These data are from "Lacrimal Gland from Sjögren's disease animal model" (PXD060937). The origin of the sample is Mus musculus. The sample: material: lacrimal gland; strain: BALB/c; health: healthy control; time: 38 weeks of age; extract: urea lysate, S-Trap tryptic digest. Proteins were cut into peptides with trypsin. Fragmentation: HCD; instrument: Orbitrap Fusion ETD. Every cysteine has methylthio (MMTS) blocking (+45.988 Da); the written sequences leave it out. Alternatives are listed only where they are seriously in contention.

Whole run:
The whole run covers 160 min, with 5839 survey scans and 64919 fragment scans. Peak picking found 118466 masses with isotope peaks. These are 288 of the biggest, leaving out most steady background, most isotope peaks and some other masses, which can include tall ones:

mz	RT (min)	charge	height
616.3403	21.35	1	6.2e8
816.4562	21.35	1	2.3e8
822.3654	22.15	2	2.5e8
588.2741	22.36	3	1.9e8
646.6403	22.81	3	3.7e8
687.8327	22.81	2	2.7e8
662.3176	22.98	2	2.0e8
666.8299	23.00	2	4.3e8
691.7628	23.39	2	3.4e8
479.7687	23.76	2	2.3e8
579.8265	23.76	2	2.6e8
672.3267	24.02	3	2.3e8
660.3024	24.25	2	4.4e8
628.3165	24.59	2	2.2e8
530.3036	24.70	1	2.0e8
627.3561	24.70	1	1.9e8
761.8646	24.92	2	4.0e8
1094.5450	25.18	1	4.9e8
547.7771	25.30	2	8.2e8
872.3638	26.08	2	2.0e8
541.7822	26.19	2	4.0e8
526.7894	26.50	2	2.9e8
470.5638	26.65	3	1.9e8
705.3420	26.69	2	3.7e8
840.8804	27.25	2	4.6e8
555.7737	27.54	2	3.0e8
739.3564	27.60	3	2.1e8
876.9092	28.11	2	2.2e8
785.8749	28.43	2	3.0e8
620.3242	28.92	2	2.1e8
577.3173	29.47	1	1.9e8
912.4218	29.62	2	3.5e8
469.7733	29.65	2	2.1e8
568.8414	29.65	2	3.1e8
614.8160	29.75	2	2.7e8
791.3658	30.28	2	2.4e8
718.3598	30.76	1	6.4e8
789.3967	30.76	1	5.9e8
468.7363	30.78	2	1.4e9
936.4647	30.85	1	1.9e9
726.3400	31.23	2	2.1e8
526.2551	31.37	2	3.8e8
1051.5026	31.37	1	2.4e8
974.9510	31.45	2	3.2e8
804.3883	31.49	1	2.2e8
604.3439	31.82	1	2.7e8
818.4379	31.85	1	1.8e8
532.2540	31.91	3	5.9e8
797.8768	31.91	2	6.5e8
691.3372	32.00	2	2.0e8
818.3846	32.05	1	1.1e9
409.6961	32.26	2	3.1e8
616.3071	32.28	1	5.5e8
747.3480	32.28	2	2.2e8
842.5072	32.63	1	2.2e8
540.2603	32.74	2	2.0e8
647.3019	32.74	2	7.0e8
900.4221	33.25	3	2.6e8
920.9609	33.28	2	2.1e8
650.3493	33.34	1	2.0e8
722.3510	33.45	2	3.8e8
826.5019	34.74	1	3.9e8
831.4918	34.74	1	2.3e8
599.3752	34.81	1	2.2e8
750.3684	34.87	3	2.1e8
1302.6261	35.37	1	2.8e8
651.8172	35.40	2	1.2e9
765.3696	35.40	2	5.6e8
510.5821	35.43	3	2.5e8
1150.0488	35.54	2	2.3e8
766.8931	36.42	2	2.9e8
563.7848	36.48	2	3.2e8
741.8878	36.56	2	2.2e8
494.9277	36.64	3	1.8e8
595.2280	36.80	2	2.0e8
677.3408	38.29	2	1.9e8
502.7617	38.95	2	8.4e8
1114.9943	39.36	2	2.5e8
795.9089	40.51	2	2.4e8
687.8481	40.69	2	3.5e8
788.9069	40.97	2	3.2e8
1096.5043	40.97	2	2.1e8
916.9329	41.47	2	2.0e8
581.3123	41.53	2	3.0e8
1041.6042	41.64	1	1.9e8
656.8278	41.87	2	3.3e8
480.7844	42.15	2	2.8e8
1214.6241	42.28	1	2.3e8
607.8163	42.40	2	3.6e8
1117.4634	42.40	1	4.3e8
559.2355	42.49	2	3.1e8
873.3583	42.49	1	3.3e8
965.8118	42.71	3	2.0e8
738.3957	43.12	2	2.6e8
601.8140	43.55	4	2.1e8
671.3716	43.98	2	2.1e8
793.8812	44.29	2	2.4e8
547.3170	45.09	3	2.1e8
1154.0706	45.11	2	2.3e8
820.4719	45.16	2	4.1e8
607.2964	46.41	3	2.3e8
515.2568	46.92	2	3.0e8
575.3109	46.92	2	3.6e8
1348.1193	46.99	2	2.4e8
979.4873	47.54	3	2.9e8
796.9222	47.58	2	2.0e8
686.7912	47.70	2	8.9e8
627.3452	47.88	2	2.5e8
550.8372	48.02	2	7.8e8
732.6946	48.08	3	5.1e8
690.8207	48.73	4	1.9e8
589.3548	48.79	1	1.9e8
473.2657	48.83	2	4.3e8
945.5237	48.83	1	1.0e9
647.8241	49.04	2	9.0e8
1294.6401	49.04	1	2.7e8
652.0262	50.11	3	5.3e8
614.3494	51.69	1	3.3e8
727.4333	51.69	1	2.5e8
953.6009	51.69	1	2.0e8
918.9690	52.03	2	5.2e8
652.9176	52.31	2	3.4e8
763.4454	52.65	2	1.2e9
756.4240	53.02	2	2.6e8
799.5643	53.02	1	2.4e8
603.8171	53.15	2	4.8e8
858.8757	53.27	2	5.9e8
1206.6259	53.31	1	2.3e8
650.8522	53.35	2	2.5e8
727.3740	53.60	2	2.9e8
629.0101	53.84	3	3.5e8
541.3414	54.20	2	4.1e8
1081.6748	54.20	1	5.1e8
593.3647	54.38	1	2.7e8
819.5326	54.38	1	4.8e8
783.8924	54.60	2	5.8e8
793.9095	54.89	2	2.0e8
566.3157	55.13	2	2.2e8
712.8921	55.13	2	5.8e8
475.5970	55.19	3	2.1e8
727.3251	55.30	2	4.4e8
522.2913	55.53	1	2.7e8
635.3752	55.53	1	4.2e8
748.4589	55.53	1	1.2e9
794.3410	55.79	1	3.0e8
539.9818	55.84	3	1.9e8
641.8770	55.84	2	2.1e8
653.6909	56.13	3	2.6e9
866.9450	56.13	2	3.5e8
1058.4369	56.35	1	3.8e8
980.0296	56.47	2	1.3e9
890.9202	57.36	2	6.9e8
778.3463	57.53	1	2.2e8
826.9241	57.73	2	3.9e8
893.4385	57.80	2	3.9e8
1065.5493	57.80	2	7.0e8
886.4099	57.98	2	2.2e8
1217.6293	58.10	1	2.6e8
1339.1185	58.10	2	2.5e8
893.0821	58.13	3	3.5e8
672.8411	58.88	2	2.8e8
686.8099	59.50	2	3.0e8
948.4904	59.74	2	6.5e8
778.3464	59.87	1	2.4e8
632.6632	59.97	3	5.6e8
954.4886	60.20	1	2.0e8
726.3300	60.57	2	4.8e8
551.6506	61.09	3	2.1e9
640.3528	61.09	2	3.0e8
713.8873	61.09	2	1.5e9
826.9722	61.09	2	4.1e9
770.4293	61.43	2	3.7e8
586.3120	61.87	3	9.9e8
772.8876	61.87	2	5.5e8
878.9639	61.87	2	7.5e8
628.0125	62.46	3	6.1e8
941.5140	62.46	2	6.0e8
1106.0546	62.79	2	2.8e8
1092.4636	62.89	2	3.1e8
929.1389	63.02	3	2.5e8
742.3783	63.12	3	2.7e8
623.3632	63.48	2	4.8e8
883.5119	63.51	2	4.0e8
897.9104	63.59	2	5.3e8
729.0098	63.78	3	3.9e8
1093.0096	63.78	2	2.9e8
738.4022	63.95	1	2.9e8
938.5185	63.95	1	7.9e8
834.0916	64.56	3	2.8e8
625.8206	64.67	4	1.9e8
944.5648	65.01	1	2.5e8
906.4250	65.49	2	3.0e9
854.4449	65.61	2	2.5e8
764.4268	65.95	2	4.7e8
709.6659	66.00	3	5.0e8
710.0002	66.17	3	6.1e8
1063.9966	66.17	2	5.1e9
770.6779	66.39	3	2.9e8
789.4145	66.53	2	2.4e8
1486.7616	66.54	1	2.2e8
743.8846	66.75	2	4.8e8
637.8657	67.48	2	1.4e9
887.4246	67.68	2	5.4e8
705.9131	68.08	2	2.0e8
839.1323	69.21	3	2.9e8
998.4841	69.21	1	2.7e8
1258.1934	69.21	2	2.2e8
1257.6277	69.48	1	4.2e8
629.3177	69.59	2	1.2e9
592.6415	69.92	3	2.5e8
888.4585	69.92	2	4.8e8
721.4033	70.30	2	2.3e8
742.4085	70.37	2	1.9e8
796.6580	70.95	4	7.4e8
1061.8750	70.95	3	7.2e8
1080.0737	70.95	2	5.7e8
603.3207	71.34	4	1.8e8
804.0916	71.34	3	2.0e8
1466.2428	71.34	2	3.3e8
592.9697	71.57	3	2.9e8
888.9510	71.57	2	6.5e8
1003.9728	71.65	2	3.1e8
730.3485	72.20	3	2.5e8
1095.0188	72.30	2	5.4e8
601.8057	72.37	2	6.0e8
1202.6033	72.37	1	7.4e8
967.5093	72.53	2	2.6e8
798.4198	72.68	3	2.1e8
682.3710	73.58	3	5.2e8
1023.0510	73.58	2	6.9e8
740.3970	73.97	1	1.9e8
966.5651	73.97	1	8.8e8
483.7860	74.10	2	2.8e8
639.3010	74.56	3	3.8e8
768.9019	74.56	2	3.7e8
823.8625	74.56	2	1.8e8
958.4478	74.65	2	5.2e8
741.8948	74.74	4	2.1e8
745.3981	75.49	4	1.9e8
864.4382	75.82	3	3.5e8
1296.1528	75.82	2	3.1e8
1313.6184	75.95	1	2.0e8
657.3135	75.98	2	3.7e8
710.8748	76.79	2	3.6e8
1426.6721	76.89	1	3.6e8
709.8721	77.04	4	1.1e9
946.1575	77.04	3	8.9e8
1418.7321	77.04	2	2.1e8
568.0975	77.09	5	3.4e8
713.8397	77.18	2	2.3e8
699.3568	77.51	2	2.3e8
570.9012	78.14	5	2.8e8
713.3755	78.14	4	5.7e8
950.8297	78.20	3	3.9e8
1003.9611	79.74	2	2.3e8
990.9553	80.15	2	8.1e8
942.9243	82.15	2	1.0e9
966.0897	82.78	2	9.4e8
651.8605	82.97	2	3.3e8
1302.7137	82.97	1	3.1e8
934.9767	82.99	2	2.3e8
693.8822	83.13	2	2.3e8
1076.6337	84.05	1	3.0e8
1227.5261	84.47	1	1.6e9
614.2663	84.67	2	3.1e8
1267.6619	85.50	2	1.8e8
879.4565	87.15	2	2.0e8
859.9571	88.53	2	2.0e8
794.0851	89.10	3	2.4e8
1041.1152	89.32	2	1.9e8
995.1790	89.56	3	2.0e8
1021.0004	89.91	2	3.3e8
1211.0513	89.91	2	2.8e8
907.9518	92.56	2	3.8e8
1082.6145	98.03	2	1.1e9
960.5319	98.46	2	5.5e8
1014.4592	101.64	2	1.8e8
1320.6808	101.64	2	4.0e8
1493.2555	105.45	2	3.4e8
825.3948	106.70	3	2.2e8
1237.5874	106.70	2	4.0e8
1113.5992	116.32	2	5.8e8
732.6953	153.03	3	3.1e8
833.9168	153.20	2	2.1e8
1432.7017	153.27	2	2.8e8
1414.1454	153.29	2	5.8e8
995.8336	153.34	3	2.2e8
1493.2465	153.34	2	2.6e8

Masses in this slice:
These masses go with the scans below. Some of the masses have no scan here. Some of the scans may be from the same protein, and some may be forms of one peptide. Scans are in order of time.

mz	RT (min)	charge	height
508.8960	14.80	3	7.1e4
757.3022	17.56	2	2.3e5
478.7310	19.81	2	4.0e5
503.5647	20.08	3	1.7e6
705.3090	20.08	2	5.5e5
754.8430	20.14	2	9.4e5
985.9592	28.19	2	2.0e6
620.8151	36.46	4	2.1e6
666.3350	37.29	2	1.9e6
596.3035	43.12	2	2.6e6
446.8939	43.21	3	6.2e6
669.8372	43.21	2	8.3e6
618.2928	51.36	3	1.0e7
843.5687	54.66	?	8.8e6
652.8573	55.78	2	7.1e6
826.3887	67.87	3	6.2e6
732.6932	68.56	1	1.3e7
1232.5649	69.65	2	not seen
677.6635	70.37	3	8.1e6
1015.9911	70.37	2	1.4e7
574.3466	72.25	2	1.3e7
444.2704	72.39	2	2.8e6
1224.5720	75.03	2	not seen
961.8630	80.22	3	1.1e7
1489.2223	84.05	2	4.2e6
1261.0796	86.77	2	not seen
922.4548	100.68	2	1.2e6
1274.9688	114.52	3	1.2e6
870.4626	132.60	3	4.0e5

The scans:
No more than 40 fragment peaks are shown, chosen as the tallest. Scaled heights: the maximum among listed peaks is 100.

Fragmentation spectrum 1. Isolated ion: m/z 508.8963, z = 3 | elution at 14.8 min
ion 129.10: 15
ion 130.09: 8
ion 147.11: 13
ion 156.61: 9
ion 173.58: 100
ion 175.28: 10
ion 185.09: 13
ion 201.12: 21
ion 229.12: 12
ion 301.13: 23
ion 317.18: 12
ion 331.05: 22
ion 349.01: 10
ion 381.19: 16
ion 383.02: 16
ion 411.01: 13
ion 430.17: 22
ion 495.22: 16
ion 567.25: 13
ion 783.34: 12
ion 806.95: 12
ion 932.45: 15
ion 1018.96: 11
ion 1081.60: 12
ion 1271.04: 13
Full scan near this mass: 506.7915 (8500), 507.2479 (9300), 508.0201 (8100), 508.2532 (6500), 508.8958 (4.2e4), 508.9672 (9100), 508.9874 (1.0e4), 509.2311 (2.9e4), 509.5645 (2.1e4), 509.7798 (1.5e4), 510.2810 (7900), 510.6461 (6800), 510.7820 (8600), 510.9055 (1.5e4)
First choice: VEYHAGGSTQNSM[Oxidation]K
Confidence in the match: high, 90%
Alternatives: none found
Labelled peaks: 129.10 (y1-H2O), 130.09 (y1-NH3), 147.11 (y1), 201.12 (a2), 229.12 (b2), 317.18 (y3-CH4SO), 381.19 (y3), 430.17 (EYH internal), 495.22 (y4), 567.25 (y11++), 783.34 (b8-H2O), 932.45 (y10-CH4SO)

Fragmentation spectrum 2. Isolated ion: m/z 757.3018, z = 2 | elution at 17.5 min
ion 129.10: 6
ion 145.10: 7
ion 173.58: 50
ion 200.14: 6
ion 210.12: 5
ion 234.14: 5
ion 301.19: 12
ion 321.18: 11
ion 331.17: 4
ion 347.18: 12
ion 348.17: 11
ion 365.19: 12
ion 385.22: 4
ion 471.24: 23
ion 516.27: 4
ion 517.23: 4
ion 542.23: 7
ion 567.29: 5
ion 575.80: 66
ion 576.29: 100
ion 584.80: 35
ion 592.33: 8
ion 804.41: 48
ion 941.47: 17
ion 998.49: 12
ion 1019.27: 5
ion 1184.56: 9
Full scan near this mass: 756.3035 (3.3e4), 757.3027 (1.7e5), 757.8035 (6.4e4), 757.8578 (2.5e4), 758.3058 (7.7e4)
First choice: no peptide assigned

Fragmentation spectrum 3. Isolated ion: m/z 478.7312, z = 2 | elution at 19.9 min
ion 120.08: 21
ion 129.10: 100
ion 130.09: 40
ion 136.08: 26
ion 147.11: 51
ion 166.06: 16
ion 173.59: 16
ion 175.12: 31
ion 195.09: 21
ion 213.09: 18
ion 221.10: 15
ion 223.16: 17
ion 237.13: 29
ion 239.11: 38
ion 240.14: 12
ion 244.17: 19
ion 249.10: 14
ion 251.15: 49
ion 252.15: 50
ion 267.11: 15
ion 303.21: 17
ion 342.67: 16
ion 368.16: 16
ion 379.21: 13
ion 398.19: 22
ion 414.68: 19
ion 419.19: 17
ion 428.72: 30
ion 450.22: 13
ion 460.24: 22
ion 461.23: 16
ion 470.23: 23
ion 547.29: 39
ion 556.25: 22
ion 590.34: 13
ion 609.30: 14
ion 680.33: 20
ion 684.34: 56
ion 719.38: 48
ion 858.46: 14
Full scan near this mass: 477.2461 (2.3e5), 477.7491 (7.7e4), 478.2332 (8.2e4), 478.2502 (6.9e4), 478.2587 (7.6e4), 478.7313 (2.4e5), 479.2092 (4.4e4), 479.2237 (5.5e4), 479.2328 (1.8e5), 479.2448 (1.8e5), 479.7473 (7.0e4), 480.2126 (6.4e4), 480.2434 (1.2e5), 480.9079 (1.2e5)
First choice: GSQHEDRK
Confidence in the match: very high, 99%
Alternatives: none found
Labelled peaks: 129.10 (y1-H2O), 130.09 (y1-NH3), 147.11 (y1), 303.21 (y2), 342.67 (y5++), 398.19 (y6-NH3++), 450.22 (y7++), 547.29 (y4), 684.34 (y5)

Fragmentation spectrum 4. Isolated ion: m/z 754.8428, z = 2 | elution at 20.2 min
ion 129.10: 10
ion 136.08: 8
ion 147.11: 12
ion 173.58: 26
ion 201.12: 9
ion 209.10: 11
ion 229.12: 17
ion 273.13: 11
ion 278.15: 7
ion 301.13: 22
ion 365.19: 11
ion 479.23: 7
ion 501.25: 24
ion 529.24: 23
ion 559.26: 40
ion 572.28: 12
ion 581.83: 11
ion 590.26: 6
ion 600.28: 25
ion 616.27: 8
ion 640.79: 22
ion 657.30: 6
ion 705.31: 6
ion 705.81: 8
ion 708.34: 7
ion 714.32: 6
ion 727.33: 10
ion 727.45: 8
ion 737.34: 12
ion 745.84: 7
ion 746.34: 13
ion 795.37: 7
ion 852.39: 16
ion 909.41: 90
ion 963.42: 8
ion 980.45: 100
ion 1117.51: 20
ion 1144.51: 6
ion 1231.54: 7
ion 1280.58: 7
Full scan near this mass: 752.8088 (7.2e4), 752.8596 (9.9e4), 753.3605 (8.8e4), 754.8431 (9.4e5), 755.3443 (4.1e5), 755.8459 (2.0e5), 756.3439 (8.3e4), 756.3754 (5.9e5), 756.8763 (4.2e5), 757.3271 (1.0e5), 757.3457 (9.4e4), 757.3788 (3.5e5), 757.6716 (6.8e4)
Against scan 1, the neutral mass is about 16.00 Da lighter. Shared peaks include that scan's b2 and y1. Shifted by that mass, divided by the ion's charge: that scan's y3 to 365.19, y4 to 479.23, y11++ to 559.26.
First choice: VEYHAGGSTQNSMK
Confidence in the match: very high, 99%
Alternatives: none found
Labelled peaks: 129.10 (y1-H2O), 136.08 (Imm-Y), 147.11 (y1), 201.12 (a2), 209.10 (HA internal), 229.12 (b2), 273.13 (YH-CO internal), 278.15 (y2), 301.13 (YH internal), 365.19 (y3), 479.23 (y4), 501.25 (a4), 529.24 (b4), 559.26 (y11++), 572.28 (a5), 590.26 (y5-NH3), 600.28 (b5), 616.27 (b12++), 640.79 (y12++), 657.30 (b6), 705.31 (y13++), 705.81 (y13++ isotope), 708.34 (y6), 714.32 (b7), 745.84 (precursor-H2O++), 746.34 (precursor-NH3++), 795.37 (y7), 852.39 (y8), 909.41 (y9), 963.42 (y10-NH3), 980.45 (y10), 1117.51 (y11), 1144.51 (b11), 1231.54 (b12), 1280.58 (y12)

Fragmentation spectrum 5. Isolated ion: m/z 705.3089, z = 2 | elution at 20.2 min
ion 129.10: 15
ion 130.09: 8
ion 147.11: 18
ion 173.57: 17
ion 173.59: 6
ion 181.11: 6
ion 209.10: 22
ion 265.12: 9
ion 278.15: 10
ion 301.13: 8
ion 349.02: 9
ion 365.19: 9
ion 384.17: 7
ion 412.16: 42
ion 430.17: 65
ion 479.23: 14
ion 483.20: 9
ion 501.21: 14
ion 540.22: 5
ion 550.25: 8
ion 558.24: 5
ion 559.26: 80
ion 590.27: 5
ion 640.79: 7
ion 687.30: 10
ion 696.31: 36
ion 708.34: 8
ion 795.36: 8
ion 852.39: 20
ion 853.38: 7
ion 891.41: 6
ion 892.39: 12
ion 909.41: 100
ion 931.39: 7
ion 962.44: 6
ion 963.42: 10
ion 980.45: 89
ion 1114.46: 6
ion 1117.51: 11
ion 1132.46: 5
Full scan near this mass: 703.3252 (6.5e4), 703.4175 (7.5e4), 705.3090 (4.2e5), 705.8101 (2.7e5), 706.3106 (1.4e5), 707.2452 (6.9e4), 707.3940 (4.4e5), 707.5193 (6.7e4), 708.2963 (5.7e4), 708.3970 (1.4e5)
Relative to scan 4, the neutral mass is about 99.07 Da lighter. The peaks in common include scan 4's y6, y7, y8, y9, y10, y11, y11++ and y12++. Shifted by that mass: scan 4's b4 to 430.17 (b3 here), b5 to 501.21 (b4 here), b6 to 558.24 (b5 here), b12 to 1132.46 (b11 here).
First choice: EYHAGGSTQNSMK
Confidence in the match: very high, 99%
Alternatives: none found
Labelled peaks: 129.10 (y1-H2O), 130.09 (y1-NH3), 147.11 (y1), 181.11 (HA-CO internal), 209.10 (HA internal), 265.12 (a2), 278.15 (y2), 301.13 (YH internal), 365.19 (y3), 412.16 (b3-H2O), 430.17 (b3), 479.23 (y4), 483.20 (b4-H2O), 501.21 (b4), 540.22 (b5-H2O), 550.25 (y11-H2O++), 558.24 (b5), 559.26 (y11++), 640.79 (y12++), 696.31 (precursor-H2O++), 708.34 (y6), 795.36 (y7), 852.39 (y8), 891.41 (y9-H2O), 892.39 (y9-NH3), 909.41 (y9), 931.39 (b9), 962.44 (y10-H2O), 963.42 (y10-NH3), 980.45 (y10), 1114.46 (b11-H2O), 1117.51 (y11), 1132.46 (b11)

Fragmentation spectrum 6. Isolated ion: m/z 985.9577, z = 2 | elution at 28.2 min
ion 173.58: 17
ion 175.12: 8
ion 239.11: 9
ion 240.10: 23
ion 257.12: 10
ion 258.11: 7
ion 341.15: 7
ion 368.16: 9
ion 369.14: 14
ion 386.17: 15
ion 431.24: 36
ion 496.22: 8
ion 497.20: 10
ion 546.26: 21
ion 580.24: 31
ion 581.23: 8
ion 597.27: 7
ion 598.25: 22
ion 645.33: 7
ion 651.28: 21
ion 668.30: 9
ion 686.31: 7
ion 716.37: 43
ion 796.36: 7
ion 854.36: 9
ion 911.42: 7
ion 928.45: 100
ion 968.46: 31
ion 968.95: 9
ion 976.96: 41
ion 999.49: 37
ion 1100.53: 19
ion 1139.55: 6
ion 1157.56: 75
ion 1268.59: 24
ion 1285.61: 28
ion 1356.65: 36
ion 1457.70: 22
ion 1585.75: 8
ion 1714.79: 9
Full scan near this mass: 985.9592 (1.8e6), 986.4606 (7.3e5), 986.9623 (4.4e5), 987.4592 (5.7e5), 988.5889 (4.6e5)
First choice: QQEQTAQGTAPDAVDQQR
Confidence in the match: very high, 99%
Alternatives: none found
Labelled peaks: 175.12 (y1), 239.11 (b2-H2O), 240.10 (b2-NH3), 257.12 (b2), 258.11 (QE internal), 368.16 (b3-H2O), 369.14 (b3-NH3), 386.17 (b3), 431.24 (y3), 496.22 (b4-H2O), 497.20 (b4-NH3), 546.26 (y4), 597.27 (b5-H2O), 598.25 (b5-NH3), 645.33 (y5), 668.30 (b6-H2O), 686.31 (b6), 716.37 (y6), 796.36 (b7-H2O), 854.36 (b8-NH3), 911.42 (y8-NH3), 928.45 (y8), 976.96 (precursor-H2O++), 999.49 (y9), 1100.53 (y10), 1139.55 (y11-H2O), 1157.56 (y11), 1268.59 (y12-NH3), 1285.61 (y12), 1356.65 (y13), 1457.70 (y14), 1585.75 (y15), 1714.79 (y16)

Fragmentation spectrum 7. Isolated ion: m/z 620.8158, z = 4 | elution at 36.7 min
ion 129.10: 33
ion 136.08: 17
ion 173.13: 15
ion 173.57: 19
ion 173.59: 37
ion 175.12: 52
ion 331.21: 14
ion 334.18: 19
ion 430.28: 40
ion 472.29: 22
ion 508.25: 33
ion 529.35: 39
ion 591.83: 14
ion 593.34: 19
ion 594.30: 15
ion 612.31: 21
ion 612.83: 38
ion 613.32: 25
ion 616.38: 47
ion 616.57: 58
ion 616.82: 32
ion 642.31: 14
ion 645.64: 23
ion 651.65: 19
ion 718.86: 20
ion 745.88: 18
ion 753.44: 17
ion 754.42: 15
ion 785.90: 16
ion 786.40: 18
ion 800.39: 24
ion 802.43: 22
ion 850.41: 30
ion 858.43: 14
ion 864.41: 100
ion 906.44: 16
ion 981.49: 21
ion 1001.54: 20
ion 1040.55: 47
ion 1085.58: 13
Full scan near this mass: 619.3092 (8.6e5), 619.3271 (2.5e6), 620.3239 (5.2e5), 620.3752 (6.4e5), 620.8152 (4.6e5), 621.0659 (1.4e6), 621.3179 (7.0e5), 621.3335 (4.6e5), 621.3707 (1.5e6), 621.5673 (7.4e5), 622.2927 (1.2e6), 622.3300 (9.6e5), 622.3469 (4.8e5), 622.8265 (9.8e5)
First choice: RYYLSNQERPQYEHSVVVGR
Confidence in the match: high, 90%
Alternatives: none found
Labelled peaks: 136.08 (Imm-Y), 175.12 (y1), 331.21 (y3), 430.28 (y4), 529.35 (y5), 616.38 (y6), 616.57 (precursor-NH3++++), 616.82 (precursor-NH3++++ isotope), 753.44 (y7), 864.41 (b13++)

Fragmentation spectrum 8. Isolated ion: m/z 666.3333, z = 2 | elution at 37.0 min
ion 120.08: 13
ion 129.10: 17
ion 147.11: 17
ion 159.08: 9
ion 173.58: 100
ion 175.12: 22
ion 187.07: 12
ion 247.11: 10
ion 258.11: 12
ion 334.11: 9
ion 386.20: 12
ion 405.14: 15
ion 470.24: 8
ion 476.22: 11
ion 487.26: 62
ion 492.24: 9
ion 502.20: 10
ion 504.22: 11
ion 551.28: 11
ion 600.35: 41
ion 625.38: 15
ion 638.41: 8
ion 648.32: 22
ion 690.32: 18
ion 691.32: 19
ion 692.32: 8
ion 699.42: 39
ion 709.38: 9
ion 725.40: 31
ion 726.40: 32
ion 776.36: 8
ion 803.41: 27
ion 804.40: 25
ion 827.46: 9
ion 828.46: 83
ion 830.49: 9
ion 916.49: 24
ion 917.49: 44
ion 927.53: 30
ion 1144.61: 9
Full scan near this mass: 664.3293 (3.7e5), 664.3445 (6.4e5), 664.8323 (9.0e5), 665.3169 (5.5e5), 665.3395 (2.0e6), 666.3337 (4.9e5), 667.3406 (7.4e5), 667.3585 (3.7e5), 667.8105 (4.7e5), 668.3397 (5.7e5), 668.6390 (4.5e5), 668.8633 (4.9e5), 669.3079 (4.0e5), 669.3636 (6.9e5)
First choice: AGEM[Oxidation]VEVLPSQR
Confidence in the match: very high, 99%
Alternatives: none found
Labelled peaks: 175.12 (y1), 258.11 (b3), 334.11 (GEM[Oxidation] internal), 405.14 (b4), 470.24 (y4-NH3), 476.22 (a5), 487.26 (y4), 504.22 (b5), 600.35 (y5), 699.42 (y6), 828.46 (y7), 927.53 (y8)

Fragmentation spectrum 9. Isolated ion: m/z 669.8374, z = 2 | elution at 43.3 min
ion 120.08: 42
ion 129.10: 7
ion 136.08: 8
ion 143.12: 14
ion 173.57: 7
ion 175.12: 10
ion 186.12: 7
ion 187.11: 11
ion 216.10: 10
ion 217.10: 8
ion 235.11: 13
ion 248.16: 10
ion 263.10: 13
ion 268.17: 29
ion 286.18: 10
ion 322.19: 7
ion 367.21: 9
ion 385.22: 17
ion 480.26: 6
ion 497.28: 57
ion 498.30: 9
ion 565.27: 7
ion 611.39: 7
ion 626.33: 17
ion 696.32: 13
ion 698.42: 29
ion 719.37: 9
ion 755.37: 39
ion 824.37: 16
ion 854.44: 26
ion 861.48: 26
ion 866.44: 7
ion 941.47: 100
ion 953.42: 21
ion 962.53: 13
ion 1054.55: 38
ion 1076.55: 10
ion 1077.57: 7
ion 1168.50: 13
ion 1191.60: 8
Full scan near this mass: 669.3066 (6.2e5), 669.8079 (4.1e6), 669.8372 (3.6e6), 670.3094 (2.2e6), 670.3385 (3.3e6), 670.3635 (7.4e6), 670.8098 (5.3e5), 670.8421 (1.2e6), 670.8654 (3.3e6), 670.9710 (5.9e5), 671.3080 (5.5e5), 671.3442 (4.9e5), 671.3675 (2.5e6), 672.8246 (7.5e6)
First choice: FDNTYSLLHTK
Confidence in the match: very high, 99%
Alternatives: none found
Labelled peaks: 120.08 (Imm-F), 129.10 (y1-H2O), 136.08 (Imm-Y), 235.11 (a2), 248.16 (y2), 263.10 (b2), 367.21 (y3-H2O), 385.22 (y3), 498.30 (y4), 611.39 (y5), 698.42 (y6), 861.48 (y7), 962.53 (y8), 1191.60 (y10)
Apparently also in the isolation window: VSVISVEEPPQR/2 at m/z 670.36, with 175.12 (y1), 187.11 (b2), 286.18 (b3), 497.28 (y4), 626.33 (y5), 755.37 (y6), 854.44 (y7), 941.47 (y8), 1054.55 (y9)

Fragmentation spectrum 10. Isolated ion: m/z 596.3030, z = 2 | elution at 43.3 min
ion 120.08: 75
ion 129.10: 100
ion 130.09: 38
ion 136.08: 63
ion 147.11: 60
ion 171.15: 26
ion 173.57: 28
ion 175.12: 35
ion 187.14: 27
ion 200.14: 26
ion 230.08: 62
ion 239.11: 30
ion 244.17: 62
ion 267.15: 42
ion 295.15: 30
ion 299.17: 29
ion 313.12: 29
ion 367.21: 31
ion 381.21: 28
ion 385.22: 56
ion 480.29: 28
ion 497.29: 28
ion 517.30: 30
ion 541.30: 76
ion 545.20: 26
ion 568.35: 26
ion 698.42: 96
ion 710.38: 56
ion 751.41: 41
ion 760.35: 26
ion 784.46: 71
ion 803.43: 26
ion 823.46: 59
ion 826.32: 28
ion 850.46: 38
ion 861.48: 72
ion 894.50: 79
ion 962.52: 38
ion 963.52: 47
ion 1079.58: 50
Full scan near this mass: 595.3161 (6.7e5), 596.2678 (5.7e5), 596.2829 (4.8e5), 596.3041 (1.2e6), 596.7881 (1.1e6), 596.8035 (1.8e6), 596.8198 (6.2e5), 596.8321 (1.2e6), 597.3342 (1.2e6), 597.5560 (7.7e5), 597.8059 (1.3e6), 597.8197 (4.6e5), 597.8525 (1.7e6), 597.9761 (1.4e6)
Compared with scan 9, this peptide measures about 147.07 Da lighter. Recurring here: scan 9's y3, y6 and y7.
First choice: DNTYSLLHTK
Confidence in the match: very high, 99%
Alternatives: none found
Labelled peaks: 129.10 (y1-H2O), 130.09 (y1-NH3), 136.08 (Imm-Y), 147.11 (y1), 230.08 (b2), 313.12 (b3-H2O), 367.21 (y3-H2O), 385.22 (y3), 698.42 (y6), 861.48 (y7)

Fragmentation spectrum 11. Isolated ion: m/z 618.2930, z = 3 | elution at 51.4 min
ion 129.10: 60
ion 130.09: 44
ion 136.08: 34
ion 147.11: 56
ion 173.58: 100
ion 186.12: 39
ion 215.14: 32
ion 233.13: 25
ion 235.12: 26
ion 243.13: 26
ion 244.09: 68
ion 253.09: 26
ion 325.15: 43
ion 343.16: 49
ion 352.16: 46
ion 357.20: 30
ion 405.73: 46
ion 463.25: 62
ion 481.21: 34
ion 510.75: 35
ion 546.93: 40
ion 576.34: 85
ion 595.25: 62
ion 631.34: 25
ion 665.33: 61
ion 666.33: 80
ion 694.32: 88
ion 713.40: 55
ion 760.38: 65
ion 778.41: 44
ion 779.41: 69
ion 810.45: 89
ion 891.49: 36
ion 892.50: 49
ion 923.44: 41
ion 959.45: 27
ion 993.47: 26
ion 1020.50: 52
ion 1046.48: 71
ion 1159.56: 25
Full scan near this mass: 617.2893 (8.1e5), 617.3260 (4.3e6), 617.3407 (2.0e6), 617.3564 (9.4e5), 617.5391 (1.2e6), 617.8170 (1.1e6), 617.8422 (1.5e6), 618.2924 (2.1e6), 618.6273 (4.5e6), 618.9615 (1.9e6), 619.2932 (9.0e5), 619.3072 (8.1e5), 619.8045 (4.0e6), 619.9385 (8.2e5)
First choice: VDHENVISCPHLGASTK
Confidence in the match: very high, 99%
Alternatives: none found
Labelled peaks: 129.10 (y1-H2O), 130.09 (y1-NH3), 147.11 (y1), 235.12 (PH internal), 244.09 (EN internal), 253.09 (DH internal), 325.15 (ENV-H2O internal), 343.16 (ENV internal), 352.16 (b3), 357.20 (y7++), 405.73 (y8++), 463.25 (y5), 481.21 (b4), 546.93 (y15+++), 576.34 (y6), 595.25 (b5), 694.32 (b6), 713.40 (y7), 810.45 (y8), 959.45 (y9), 1046.48 (y10), 1159.56 (y11)

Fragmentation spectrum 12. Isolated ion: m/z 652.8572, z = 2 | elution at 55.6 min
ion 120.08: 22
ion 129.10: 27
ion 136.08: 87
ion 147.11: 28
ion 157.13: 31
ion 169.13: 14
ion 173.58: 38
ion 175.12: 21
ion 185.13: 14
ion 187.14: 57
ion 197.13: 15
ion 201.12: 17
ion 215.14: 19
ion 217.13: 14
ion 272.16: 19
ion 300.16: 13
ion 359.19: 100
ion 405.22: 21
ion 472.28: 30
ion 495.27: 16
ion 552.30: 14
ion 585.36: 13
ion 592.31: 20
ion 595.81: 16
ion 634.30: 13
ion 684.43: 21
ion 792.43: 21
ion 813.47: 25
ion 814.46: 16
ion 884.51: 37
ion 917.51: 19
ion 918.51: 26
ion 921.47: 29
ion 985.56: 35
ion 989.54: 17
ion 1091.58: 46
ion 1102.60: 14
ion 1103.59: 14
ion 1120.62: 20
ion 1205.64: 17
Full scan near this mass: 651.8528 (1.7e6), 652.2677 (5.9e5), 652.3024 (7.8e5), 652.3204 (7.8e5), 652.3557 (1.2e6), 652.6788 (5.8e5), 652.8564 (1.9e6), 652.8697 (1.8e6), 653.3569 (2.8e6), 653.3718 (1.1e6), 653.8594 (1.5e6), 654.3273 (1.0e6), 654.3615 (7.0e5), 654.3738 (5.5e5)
First choice: VGYTAEVLLPDK
Confidence in the match: very high, 99%
Alternatives: none found
Labelled peaks: 129.10 (a2), 136.08 (Imm-Y), 147.11 (y1), 300.16 (AEV internal), 359.19 (y3), 472.28 (y4), 585.36 (y5), 684.43 (y6), 813.47 (y7), 884.51 (y8), 985.56 (y9), 1205.64 (y11)

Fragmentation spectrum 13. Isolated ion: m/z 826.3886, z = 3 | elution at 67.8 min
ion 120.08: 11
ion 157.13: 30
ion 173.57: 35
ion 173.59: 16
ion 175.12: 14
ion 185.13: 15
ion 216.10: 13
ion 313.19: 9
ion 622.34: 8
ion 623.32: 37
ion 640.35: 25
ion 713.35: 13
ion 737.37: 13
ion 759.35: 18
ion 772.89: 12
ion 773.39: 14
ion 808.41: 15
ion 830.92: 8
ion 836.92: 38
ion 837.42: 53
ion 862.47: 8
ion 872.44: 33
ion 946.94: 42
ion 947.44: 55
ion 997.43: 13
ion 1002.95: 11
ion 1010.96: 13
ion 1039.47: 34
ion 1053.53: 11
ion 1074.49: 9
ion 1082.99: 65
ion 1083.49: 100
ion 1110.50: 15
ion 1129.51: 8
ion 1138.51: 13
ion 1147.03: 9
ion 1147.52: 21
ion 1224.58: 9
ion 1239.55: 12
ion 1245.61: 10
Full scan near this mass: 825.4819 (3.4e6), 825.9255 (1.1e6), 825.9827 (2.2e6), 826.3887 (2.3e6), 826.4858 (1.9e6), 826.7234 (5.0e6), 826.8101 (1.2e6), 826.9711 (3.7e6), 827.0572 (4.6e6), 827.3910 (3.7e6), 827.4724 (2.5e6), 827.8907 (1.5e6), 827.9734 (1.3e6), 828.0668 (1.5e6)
First choice: ALQSGQCAGAALDVFTEEPPRDR
Confidence in the match: very high, 99%
Alternatives: none found
Labelled peaks: 120.08 (Imm-F), 157.13 (a2), 175.12 (y1), 185.13 (b2), 216.10 (QS internal), 313.19 (b3), 622.34 (y5-H2O), 623.32 (y10++), 640.35 (y5), 737.37 (y12++), 772.89 (y13++), 773.39 (y13++ isotope), 808.41 (y14++), 836.92 (y15++), 837.42 (y15++ isotope), 872.44 (y16++), 946.94 (y17++), 947.44 (y17++ isotope), 1010.96 (y18++), 1039.47 (y19++), 1074.49 (y20-NH3++), 1082.99 (y20++), 1083.49 (y20++ isotope), 1129.51 (y9-NH3), 1138.51 (y21-NH3++), 1147.03 (y21++), 1147.52 (y21++ isotope), 1245.61 (y10)

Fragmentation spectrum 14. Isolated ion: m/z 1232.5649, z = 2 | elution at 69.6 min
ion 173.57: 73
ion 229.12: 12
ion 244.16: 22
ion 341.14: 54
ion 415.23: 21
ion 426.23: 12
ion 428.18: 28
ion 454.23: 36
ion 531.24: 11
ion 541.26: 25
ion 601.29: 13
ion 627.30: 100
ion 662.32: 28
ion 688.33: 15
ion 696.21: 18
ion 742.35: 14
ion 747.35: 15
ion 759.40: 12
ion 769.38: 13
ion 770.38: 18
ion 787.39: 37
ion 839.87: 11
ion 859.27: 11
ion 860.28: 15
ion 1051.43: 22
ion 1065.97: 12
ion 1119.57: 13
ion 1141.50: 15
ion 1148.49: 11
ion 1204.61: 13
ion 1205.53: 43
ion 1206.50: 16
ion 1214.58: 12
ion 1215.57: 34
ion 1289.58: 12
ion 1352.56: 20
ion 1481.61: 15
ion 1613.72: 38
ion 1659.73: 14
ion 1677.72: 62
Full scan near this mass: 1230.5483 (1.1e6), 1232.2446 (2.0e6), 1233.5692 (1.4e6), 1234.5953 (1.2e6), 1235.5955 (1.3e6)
First choice: FVSPDQLPVEFGGTM[Oxidation]TDPDGNPK
Confidence in the match: high, 90%
Alternatives: none found
Labelled peaks: 229.12 (VE internal), 244.16 (y2), 341.14 (PDQ internal), 415.23 (y4), 428.18 (SPDQ internal), 454.23 (PDQL internal), 627.30 (y6), 742.35 (y7), 759.40 (a7), 769.38 (b7-H2O), 770.38 (b7-NH3), 787.39 (b7), 1065.97 (y20++), 1148.49 (y11), 1205.53 (y12), 1352.56 (y13), 1481.61 (y14), 1613.72 (y16-CH4SO), 1659.73 (y16-H2O), 1677.72 (y16)

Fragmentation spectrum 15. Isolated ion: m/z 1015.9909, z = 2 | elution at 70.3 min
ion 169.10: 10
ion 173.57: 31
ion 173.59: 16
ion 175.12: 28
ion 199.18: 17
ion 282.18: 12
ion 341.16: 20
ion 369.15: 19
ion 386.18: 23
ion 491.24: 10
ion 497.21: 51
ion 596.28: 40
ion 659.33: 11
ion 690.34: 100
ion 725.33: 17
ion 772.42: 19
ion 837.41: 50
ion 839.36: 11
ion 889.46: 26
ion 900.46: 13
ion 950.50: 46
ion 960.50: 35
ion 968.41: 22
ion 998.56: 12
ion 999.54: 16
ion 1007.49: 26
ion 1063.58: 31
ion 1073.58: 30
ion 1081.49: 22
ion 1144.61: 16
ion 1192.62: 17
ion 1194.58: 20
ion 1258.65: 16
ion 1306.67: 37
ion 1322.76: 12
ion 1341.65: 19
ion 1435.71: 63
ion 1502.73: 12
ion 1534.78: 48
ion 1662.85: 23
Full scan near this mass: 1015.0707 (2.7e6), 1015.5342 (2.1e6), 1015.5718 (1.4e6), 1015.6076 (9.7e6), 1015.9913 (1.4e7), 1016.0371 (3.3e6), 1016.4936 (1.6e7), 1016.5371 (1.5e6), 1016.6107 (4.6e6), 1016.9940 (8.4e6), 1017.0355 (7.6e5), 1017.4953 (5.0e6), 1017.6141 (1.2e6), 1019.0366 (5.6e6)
First choice: GSSHQVENEILFPGCVLR
Confidence in the match: very high, 99%
Alternatives: none found
Labelled peaks: 175.12 (y1), 341.16 (a4), 369.15 (b4), 497.21 (b5), 596.28 (b6), 690.34 (y6), 725.33 (b7), 837.41 (y7), 839.36 (b8), 900.46 (y15++), 950.50 (y8), 968.41 (b9), 1007.49 (precursor-NH3++), 1063.58 (y9), 1081.49 (b10), 1192.62 (y10), 1194.58 (b11), 1306.67 (y11), 1341.65 (b12), 1435.71 (y12), 1534.78 (y13), 1662.85 (y14)
Apparently also in the isolation window: LISLTDENALAGNEELTVK/2 at m/z 1015.53, with 889.46 (y8), 960.50 (y9), 1073.58 (y10), 1502.73 (y14)

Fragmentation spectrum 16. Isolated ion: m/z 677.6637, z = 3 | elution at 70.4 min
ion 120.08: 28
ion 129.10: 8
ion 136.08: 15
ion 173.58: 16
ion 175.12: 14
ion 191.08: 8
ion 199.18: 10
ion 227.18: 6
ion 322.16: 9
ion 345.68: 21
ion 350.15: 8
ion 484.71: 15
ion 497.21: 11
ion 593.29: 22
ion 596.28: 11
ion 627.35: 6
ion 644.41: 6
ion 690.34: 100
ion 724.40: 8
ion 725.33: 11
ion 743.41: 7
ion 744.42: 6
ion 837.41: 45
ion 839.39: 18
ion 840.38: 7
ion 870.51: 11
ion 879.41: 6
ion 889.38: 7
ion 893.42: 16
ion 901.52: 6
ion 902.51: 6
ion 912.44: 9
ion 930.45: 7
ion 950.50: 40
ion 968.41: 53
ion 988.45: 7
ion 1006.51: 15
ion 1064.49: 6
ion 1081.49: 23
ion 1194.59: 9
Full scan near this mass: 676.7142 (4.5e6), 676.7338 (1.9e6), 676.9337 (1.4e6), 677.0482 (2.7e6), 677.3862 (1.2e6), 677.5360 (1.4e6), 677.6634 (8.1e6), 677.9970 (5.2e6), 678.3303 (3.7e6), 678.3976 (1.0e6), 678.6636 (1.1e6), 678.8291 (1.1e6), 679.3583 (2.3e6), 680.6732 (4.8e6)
Same neutral mass as scan 15, at another charge and at about the same time. Recurring here: scan 15's b7, b9, b10, b11, y1, y6, y7 and y8.
First choice: GSSHQVENEILFPGCVLR
Confidence in the match: very high, 99%
Alternatives: none found
Labelled peaks: 120.08 (Imm-F), 175.12 (y1), 199.18 (IL-CO internal), 227.18 (IL internal), 345.68 (y6++), 484.71 (b9++), 497.21 (b5), 593.29 (y5), 596.28 (b6), 690.34 (y6), 725.33 (b7), 837.41 (y7), 950.50 (y8), 968.41 (b9), 1081.49 (b10), 1194.59 (b11)

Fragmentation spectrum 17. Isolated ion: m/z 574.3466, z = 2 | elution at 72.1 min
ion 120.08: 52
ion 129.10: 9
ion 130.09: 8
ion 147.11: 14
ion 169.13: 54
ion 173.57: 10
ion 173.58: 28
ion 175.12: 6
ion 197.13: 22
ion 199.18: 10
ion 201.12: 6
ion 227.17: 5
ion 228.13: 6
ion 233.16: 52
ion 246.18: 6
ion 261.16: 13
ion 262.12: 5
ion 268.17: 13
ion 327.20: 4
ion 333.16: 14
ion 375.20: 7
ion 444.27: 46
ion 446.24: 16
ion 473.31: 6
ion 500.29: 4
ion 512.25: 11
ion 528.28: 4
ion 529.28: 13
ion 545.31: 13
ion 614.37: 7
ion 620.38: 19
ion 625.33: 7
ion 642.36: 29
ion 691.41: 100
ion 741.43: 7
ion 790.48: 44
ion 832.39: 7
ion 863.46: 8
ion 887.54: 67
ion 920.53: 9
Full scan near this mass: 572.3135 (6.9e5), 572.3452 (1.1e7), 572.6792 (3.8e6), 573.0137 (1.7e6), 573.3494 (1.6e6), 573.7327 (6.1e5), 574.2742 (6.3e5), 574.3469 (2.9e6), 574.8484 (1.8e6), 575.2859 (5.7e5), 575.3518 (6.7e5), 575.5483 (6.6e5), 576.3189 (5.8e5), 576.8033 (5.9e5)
First choice: LFPVAFNLVK
Confidence in the match: very high, 99%
Alternatives: none found
Labelled peaks: 120.08 (Imm-F), 129.10 (y1-H2O), 130.09 (y1-NH3), 147.11 (y1), 169.13 (PV-CO internal), 197.13 (PV internal), 228.13 (NL internal), 233.16 (a2), 246.18 (y2), 261.16 (b2), 268.17 (PVA internal), 327.20 (NLV internal), 333.16 (AFN internal), 375.20 (FNL internal), 444.27 (y8++), 446.24 (AFNL internal), 473.31 (y4), 529.28 (PVAFN internal), 620.38 (y5), 642.36 (PVAFNL internal), 691.41 (y6), 790.48 (y7), 887.54 (y8)

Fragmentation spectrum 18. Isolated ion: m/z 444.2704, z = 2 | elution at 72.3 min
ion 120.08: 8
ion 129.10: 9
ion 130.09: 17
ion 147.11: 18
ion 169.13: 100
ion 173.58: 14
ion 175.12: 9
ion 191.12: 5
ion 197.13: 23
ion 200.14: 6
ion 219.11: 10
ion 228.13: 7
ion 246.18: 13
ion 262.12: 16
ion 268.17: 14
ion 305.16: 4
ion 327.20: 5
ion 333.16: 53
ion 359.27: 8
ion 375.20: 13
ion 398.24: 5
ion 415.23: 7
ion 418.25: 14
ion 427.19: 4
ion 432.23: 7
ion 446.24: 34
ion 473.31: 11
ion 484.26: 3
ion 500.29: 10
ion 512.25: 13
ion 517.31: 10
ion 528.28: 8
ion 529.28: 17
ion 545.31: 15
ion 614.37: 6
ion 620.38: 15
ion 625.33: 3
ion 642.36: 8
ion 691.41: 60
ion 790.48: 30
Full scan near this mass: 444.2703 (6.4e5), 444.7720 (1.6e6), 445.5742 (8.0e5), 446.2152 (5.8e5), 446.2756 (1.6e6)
Against scan 17, this peptide measures about 260.15 Da lighter. The peaks in common include scan 17's y1, y2, y4, y5, y6 and y7.
First choice: PVAFNLVK
Confidence in the match: very high, 99%
Alternatives: none found
Labelled peaks: 120.08 (Imm-F), 129.10 (y1-H2O), 130.09 (y1-NH3), 147.11 (y1), 169.13 (a2), 191.12 (AF-CO internal), 197.13 (b2), 200.14 (NL-CO internal), 219.11 (AF internal), 228.13 (NL internal), 246.18 (y2), 262.12 (FN internal), 268.17 (b3), 327.20 (NLV internal), 333.16 (AFN internal), 359.27 (y3), 375.20 (FNL internal), 415.23 (b4), 432.23 (VAFN internal), 446.24 (AFNL internal), 473.31 (y4), 512.25 (b5-NH3), 529.28 (b5), 614.37 (a6), 620.38 (y5), 625.33 (b6-NH3), 642.36 (b6), 691.41 (y6), 790.48 (y7)

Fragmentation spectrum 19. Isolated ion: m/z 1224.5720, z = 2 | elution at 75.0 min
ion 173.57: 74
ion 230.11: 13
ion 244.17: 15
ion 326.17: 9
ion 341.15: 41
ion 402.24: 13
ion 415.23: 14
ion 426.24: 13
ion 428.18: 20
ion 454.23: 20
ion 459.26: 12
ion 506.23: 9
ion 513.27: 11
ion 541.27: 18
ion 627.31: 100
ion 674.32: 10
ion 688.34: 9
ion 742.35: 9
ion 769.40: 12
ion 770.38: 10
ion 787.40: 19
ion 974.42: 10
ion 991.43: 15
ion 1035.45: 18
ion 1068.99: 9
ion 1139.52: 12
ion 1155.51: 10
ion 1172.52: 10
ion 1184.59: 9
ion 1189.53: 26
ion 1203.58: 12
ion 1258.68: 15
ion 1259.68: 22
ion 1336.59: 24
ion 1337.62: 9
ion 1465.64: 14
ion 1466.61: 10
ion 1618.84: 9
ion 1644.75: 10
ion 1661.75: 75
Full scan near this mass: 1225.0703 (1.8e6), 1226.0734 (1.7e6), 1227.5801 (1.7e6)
Compared with scan 14, the neutral mass is about 15.99 Da lighter. Shared peaks include that scan's b7, y2, y4, y6 and y7. Moved by the same mass: that scan's y12 to 1189.53, y13 to 1336.59, y14 to 1465.64, y16 to 1661.75.
First choice: FVSPDQLPVEFGGTMTDPDGNPK
Confidence in the match: high, 90%
Alternatives: none found
Labelled peaks: 244.17 (y2), 326.17 (PVE internal), 341.15 (PDQ internal), 415.23 (y4), 428.18 (SPDQ internal), 454.23 (PDQL internal), 627.31 (y6), 674.32 (b6), 742.35 (y7), 769.40 (b7-H2O), 770.38 (b7-NH3), 787.40 (b7), 974.42 (y9), 1172.52 (y12-NH3), 1189.53 (y12), 1336.59 (y13), 1465.64 (y14), 1644.75 (y16-NH3), 1661.75 (y16)

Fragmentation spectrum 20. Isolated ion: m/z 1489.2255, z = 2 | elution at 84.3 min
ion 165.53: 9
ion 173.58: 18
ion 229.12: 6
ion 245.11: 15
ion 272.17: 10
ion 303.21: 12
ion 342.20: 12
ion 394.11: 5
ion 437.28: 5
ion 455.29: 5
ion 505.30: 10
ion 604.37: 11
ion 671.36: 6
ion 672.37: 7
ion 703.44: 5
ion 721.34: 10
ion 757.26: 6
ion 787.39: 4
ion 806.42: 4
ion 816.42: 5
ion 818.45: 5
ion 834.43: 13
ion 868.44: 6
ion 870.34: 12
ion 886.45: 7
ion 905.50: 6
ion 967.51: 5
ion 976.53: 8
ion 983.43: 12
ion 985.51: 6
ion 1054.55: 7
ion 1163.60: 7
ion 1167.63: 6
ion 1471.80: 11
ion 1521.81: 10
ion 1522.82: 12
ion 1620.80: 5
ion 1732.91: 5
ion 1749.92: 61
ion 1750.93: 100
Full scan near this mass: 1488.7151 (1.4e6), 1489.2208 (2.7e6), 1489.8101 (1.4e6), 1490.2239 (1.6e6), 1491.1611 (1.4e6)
First choice: DATLLLWYWNGKSSGIGDNPGGETATPR isolated at M+1
Confidence in the match: very low, 35%
Alternatives: CAPRISPAPSDSSPGELFAGGPGSPPRAPR (very low, 5%)
The evidence is split between these peptides.
Labelled peaks (first sequence): 272.17 (y2), 976.53 (b8)

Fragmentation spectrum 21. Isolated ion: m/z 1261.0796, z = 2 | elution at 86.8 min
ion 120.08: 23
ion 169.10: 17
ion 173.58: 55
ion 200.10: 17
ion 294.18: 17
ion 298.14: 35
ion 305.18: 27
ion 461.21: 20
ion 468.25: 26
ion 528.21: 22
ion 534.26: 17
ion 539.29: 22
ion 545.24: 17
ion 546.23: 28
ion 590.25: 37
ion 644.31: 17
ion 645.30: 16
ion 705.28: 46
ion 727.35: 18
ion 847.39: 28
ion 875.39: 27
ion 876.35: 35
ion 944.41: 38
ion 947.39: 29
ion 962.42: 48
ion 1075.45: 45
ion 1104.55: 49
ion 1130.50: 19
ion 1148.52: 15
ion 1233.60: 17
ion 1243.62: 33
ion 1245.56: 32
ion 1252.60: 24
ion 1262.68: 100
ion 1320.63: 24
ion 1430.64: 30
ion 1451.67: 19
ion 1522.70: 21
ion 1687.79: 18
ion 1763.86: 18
First choice: QAFTDVATGSLGQGLGAACGMAYTGK
Confidence in the match: high, 90%
Alternatives: none found
Labelled peaks: 120.08 (Imm-F), 200.10 (b2), 305.18 (y3), 468.25 (y4), 539.29 (y5), 545.24 (b5-H2O), 546.23 (b5-NH3), 644.31 (b6-H2O), 645.30 (b6-NH3), 727.35 (y7), 876.35 (y8), 947.39 (y9), 1075.45 (y11), 1245.56 (y13), 1252.60 (precursor-NH3++), 1430.64 (y15), 1687.79 (y18)

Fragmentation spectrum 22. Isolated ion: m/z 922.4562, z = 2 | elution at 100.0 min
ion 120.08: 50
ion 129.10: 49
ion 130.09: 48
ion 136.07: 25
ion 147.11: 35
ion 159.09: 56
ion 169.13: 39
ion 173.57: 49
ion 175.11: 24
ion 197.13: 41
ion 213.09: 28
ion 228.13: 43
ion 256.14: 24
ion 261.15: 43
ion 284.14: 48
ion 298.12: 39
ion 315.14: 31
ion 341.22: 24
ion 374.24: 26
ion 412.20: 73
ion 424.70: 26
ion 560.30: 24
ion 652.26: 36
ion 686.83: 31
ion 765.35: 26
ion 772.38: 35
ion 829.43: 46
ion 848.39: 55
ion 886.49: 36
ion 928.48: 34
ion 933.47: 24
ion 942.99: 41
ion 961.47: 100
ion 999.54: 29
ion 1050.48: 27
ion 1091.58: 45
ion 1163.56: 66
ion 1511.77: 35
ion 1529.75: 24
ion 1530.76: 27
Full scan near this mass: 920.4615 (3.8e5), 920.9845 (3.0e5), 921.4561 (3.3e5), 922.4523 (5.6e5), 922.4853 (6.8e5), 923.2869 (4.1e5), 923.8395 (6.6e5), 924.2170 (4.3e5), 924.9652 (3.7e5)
First choice: WQFASDGGDIGFGVFLK
Confidence in the match: low, 60%
Alternatives: none found
Labelled peaks: 120.08 (Imm-F), 129.10 (y1-H2O), 130.09 (y1-NH3), 147.11 (y1), 159.09 (Imm-W), 298.12 (b2-NH3), 315.14 (b2), 1091.58 (y11-H2O), 1511.77 (y15-H2O), 1529.75 (y15), 1530.76 (y15 isotope)

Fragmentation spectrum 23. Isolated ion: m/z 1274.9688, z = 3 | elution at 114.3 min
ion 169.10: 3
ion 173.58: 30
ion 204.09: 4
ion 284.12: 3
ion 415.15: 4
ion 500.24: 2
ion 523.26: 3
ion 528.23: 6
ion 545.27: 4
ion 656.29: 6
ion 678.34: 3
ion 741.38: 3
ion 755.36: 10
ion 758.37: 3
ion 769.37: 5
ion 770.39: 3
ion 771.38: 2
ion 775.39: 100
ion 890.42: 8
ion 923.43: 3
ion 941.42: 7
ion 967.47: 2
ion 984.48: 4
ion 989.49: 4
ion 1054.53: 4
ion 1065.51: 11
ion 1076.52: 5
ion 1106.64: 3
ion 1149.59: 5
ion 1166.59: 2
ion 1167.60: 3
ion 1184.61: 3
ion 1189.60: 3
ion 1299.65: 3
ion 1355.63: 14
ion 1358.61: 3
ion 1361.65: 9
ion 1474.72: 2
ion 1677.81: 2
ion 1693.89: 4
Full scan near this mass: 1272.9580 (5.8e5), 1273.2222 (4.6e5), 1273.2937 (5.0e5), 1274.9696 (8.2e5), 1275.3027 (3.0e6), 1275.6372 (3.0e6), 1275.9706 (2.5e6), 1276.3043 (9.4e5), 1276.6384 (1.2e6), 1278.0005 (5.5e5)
First choice: SLVNMPADGVTVDPALLPPACLGALGDLSVDPPMQFR
Confidence in the match: high, 90%
Alternatives: none found
Labelled peaks: 169.10 (PA internal), 284.12 (PAD internal), 415.15 (PPAC internal), 528.23 (PPACL internal), 545.27 (b5), 678.34 (y5), 758.37 (y6-NH3), 775.39 (y6), 890.42 (y7), 967.47 (b10-NH3), 984.48 (b10), 989.49 (y8), 1065.51 (y20++), 1076.52 (y9), 1166.59 (b12-H2O), 1167.60 (b12-H2O isotope), 1184.61 (b12), 1189.60 (y10), 1361.65 (y12), 1474.72 (y13), 1693.89 (b17)

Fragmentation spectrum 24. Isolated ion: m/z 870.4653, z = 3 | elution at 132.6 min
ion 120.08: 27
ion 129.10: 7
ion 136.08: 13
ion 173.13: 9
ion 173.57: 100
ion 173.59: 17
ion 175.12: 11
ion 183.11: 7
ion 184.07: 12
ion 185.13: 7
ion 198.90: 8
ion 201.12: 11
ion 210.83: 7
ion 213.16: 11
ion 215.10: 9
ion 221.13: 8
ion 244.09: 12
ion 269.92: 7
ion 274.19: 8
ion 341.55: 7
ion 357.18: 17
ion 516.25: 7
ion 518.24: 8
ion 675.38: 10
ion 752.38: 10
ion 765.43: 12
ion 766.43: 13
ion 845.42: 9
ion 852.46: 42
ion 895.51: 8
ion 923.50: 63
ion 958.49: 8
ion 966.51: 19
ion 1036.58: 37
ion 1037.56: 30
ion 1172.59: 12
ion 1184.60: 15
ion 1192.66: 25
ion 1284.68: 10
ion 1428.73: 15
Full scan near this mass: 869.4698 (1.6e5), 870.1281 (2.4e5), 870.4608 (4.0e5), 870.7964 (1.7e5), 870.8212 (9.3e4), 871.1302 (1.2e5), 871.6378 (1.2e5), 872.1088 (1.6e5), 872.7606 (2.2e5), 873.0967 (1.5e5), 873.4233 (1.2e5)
First choice: VDSMIADLLVDMLGVLASYNLTVR isolated at M+1
Confidence in the match: high, 90%
Alternatives: none found
Labelled peaks: 136.08 (Imm-Y), 175.12 (y1), 215.10 (b2), 274.19 (y2), 765.43 (y6), 766.43 (y6 isotope), 845.42 (b8), 852.46 (y7), 923.50 (y8), 958.49 (b9), 1036.58 (y9), 1172.59 (b11), 1192.66 (y11)

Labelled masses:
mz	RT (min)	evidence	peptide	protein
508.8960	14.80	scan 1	VEYHAGGSTQNSM[Oxidation]K	Adk
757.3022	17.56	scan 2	no label	-
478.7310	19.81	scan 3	GSQHEDRK	Lrba
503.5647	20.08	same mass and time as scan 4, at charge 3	VEYHAGGSTQNSMK	Adk
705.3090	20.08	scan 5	EYHAGGSTQNSMK	Adk
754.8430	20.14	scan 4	VEYHAGGSTQNSMK	Adk
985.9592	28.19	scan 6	QQEQTAQGTAPDAVDQQR	Lrba
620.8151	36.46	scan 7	RYYLSNQERPQYEHSVVVGR	Sec14l4
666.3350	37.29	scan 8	AGEM[Oxidation]VEVLPSQR	Sec14l4
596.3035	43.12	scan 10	DNTYSLLHTK	Sec14l4
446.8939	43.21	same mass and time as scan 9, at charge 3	FDNTYSLLHTK	Sec14l4
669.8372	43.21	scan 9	FDNTYSLLHTK	Sec14l4
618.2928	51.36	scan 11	VDHENVISCPHLGASTK	Phgdh
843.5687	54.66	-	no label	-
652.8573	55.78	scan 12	VGYTAEVLLPDK	Sec14l4
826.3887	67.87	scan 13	ALQSGQCAGAALDVFTEEPPRDR	Phgdh
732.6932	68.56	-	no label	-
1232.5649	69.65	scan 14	FVSPDQLPVEFGGTM[Oxidation]TDPDGNPK	Sec14l4
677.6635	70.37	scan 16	GSSHQVENEILFPGCVLR	Sec14l4
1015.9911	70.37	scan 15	GSSHQVENEILFPGCVLR	Sec14l4
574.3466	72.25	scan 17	LFPVAFNLVK	Sec14l4
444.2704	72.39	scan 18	PVAFNLVK	Sec14l4
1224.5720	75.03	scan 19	FVSPDQLPVEFGGTMTDPDGNPK	Sec14l4
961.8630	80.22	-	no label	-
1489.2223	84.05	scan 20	DATLLLWYWNGKSSGIGDNPGGETATPR isolated at M+1 (only a guess)	Lrba, if the peptide is right
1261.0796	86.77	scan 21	QAFTDVATGSLGQGLGAACGMAYTGK	Tkt
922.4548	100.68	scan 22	WQFASDGGDIGFGVFLK (uncertain)	Sec14l4, if the peptide is right
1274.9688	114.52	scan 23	SLVNMPADGVTVDPALLPPACLGALGDLSVDPPMQFR	Lrba
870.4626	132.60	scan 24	VDSMIADLLVDMLGVLASYNLTVR isolated at M+1	Lrba

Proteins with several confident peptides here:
- Scans 1, 4 and 5: 2 peptides of Adenosine kinase (Adk, P55264). These scans cover residues 74-87 of its 361 residues.
- Scans 3, 6, 23 and 24: 4 peptides of Lipopolysaccharide-responsive and beige-like anchor protein (Lrba, Q9ESE1). These scans cover residues 144-167, 970-977, 1276-1293 and 1687-1723 of its 2856 residues. Scan 20 may belong here too.
- Scans 7, 8, 9, 10, 12, 14, 15, 16, 17, 18 and 19: 9 peptides of SEC14-like protein 4 (Sec14l4, Q8R0F9). These scans cover residues 197-206, 231-253, 267-304, 330-341, 365-375 and 377-388 of its 403 residues. Scan 22 may belong here too.
- Scans 11 and 13: 2 peptides of D-3-phosphoglycerate dehydrogenase (Phgdh, Q61753). These scans cover residues 248-270 and 273-289 of its 533 residues.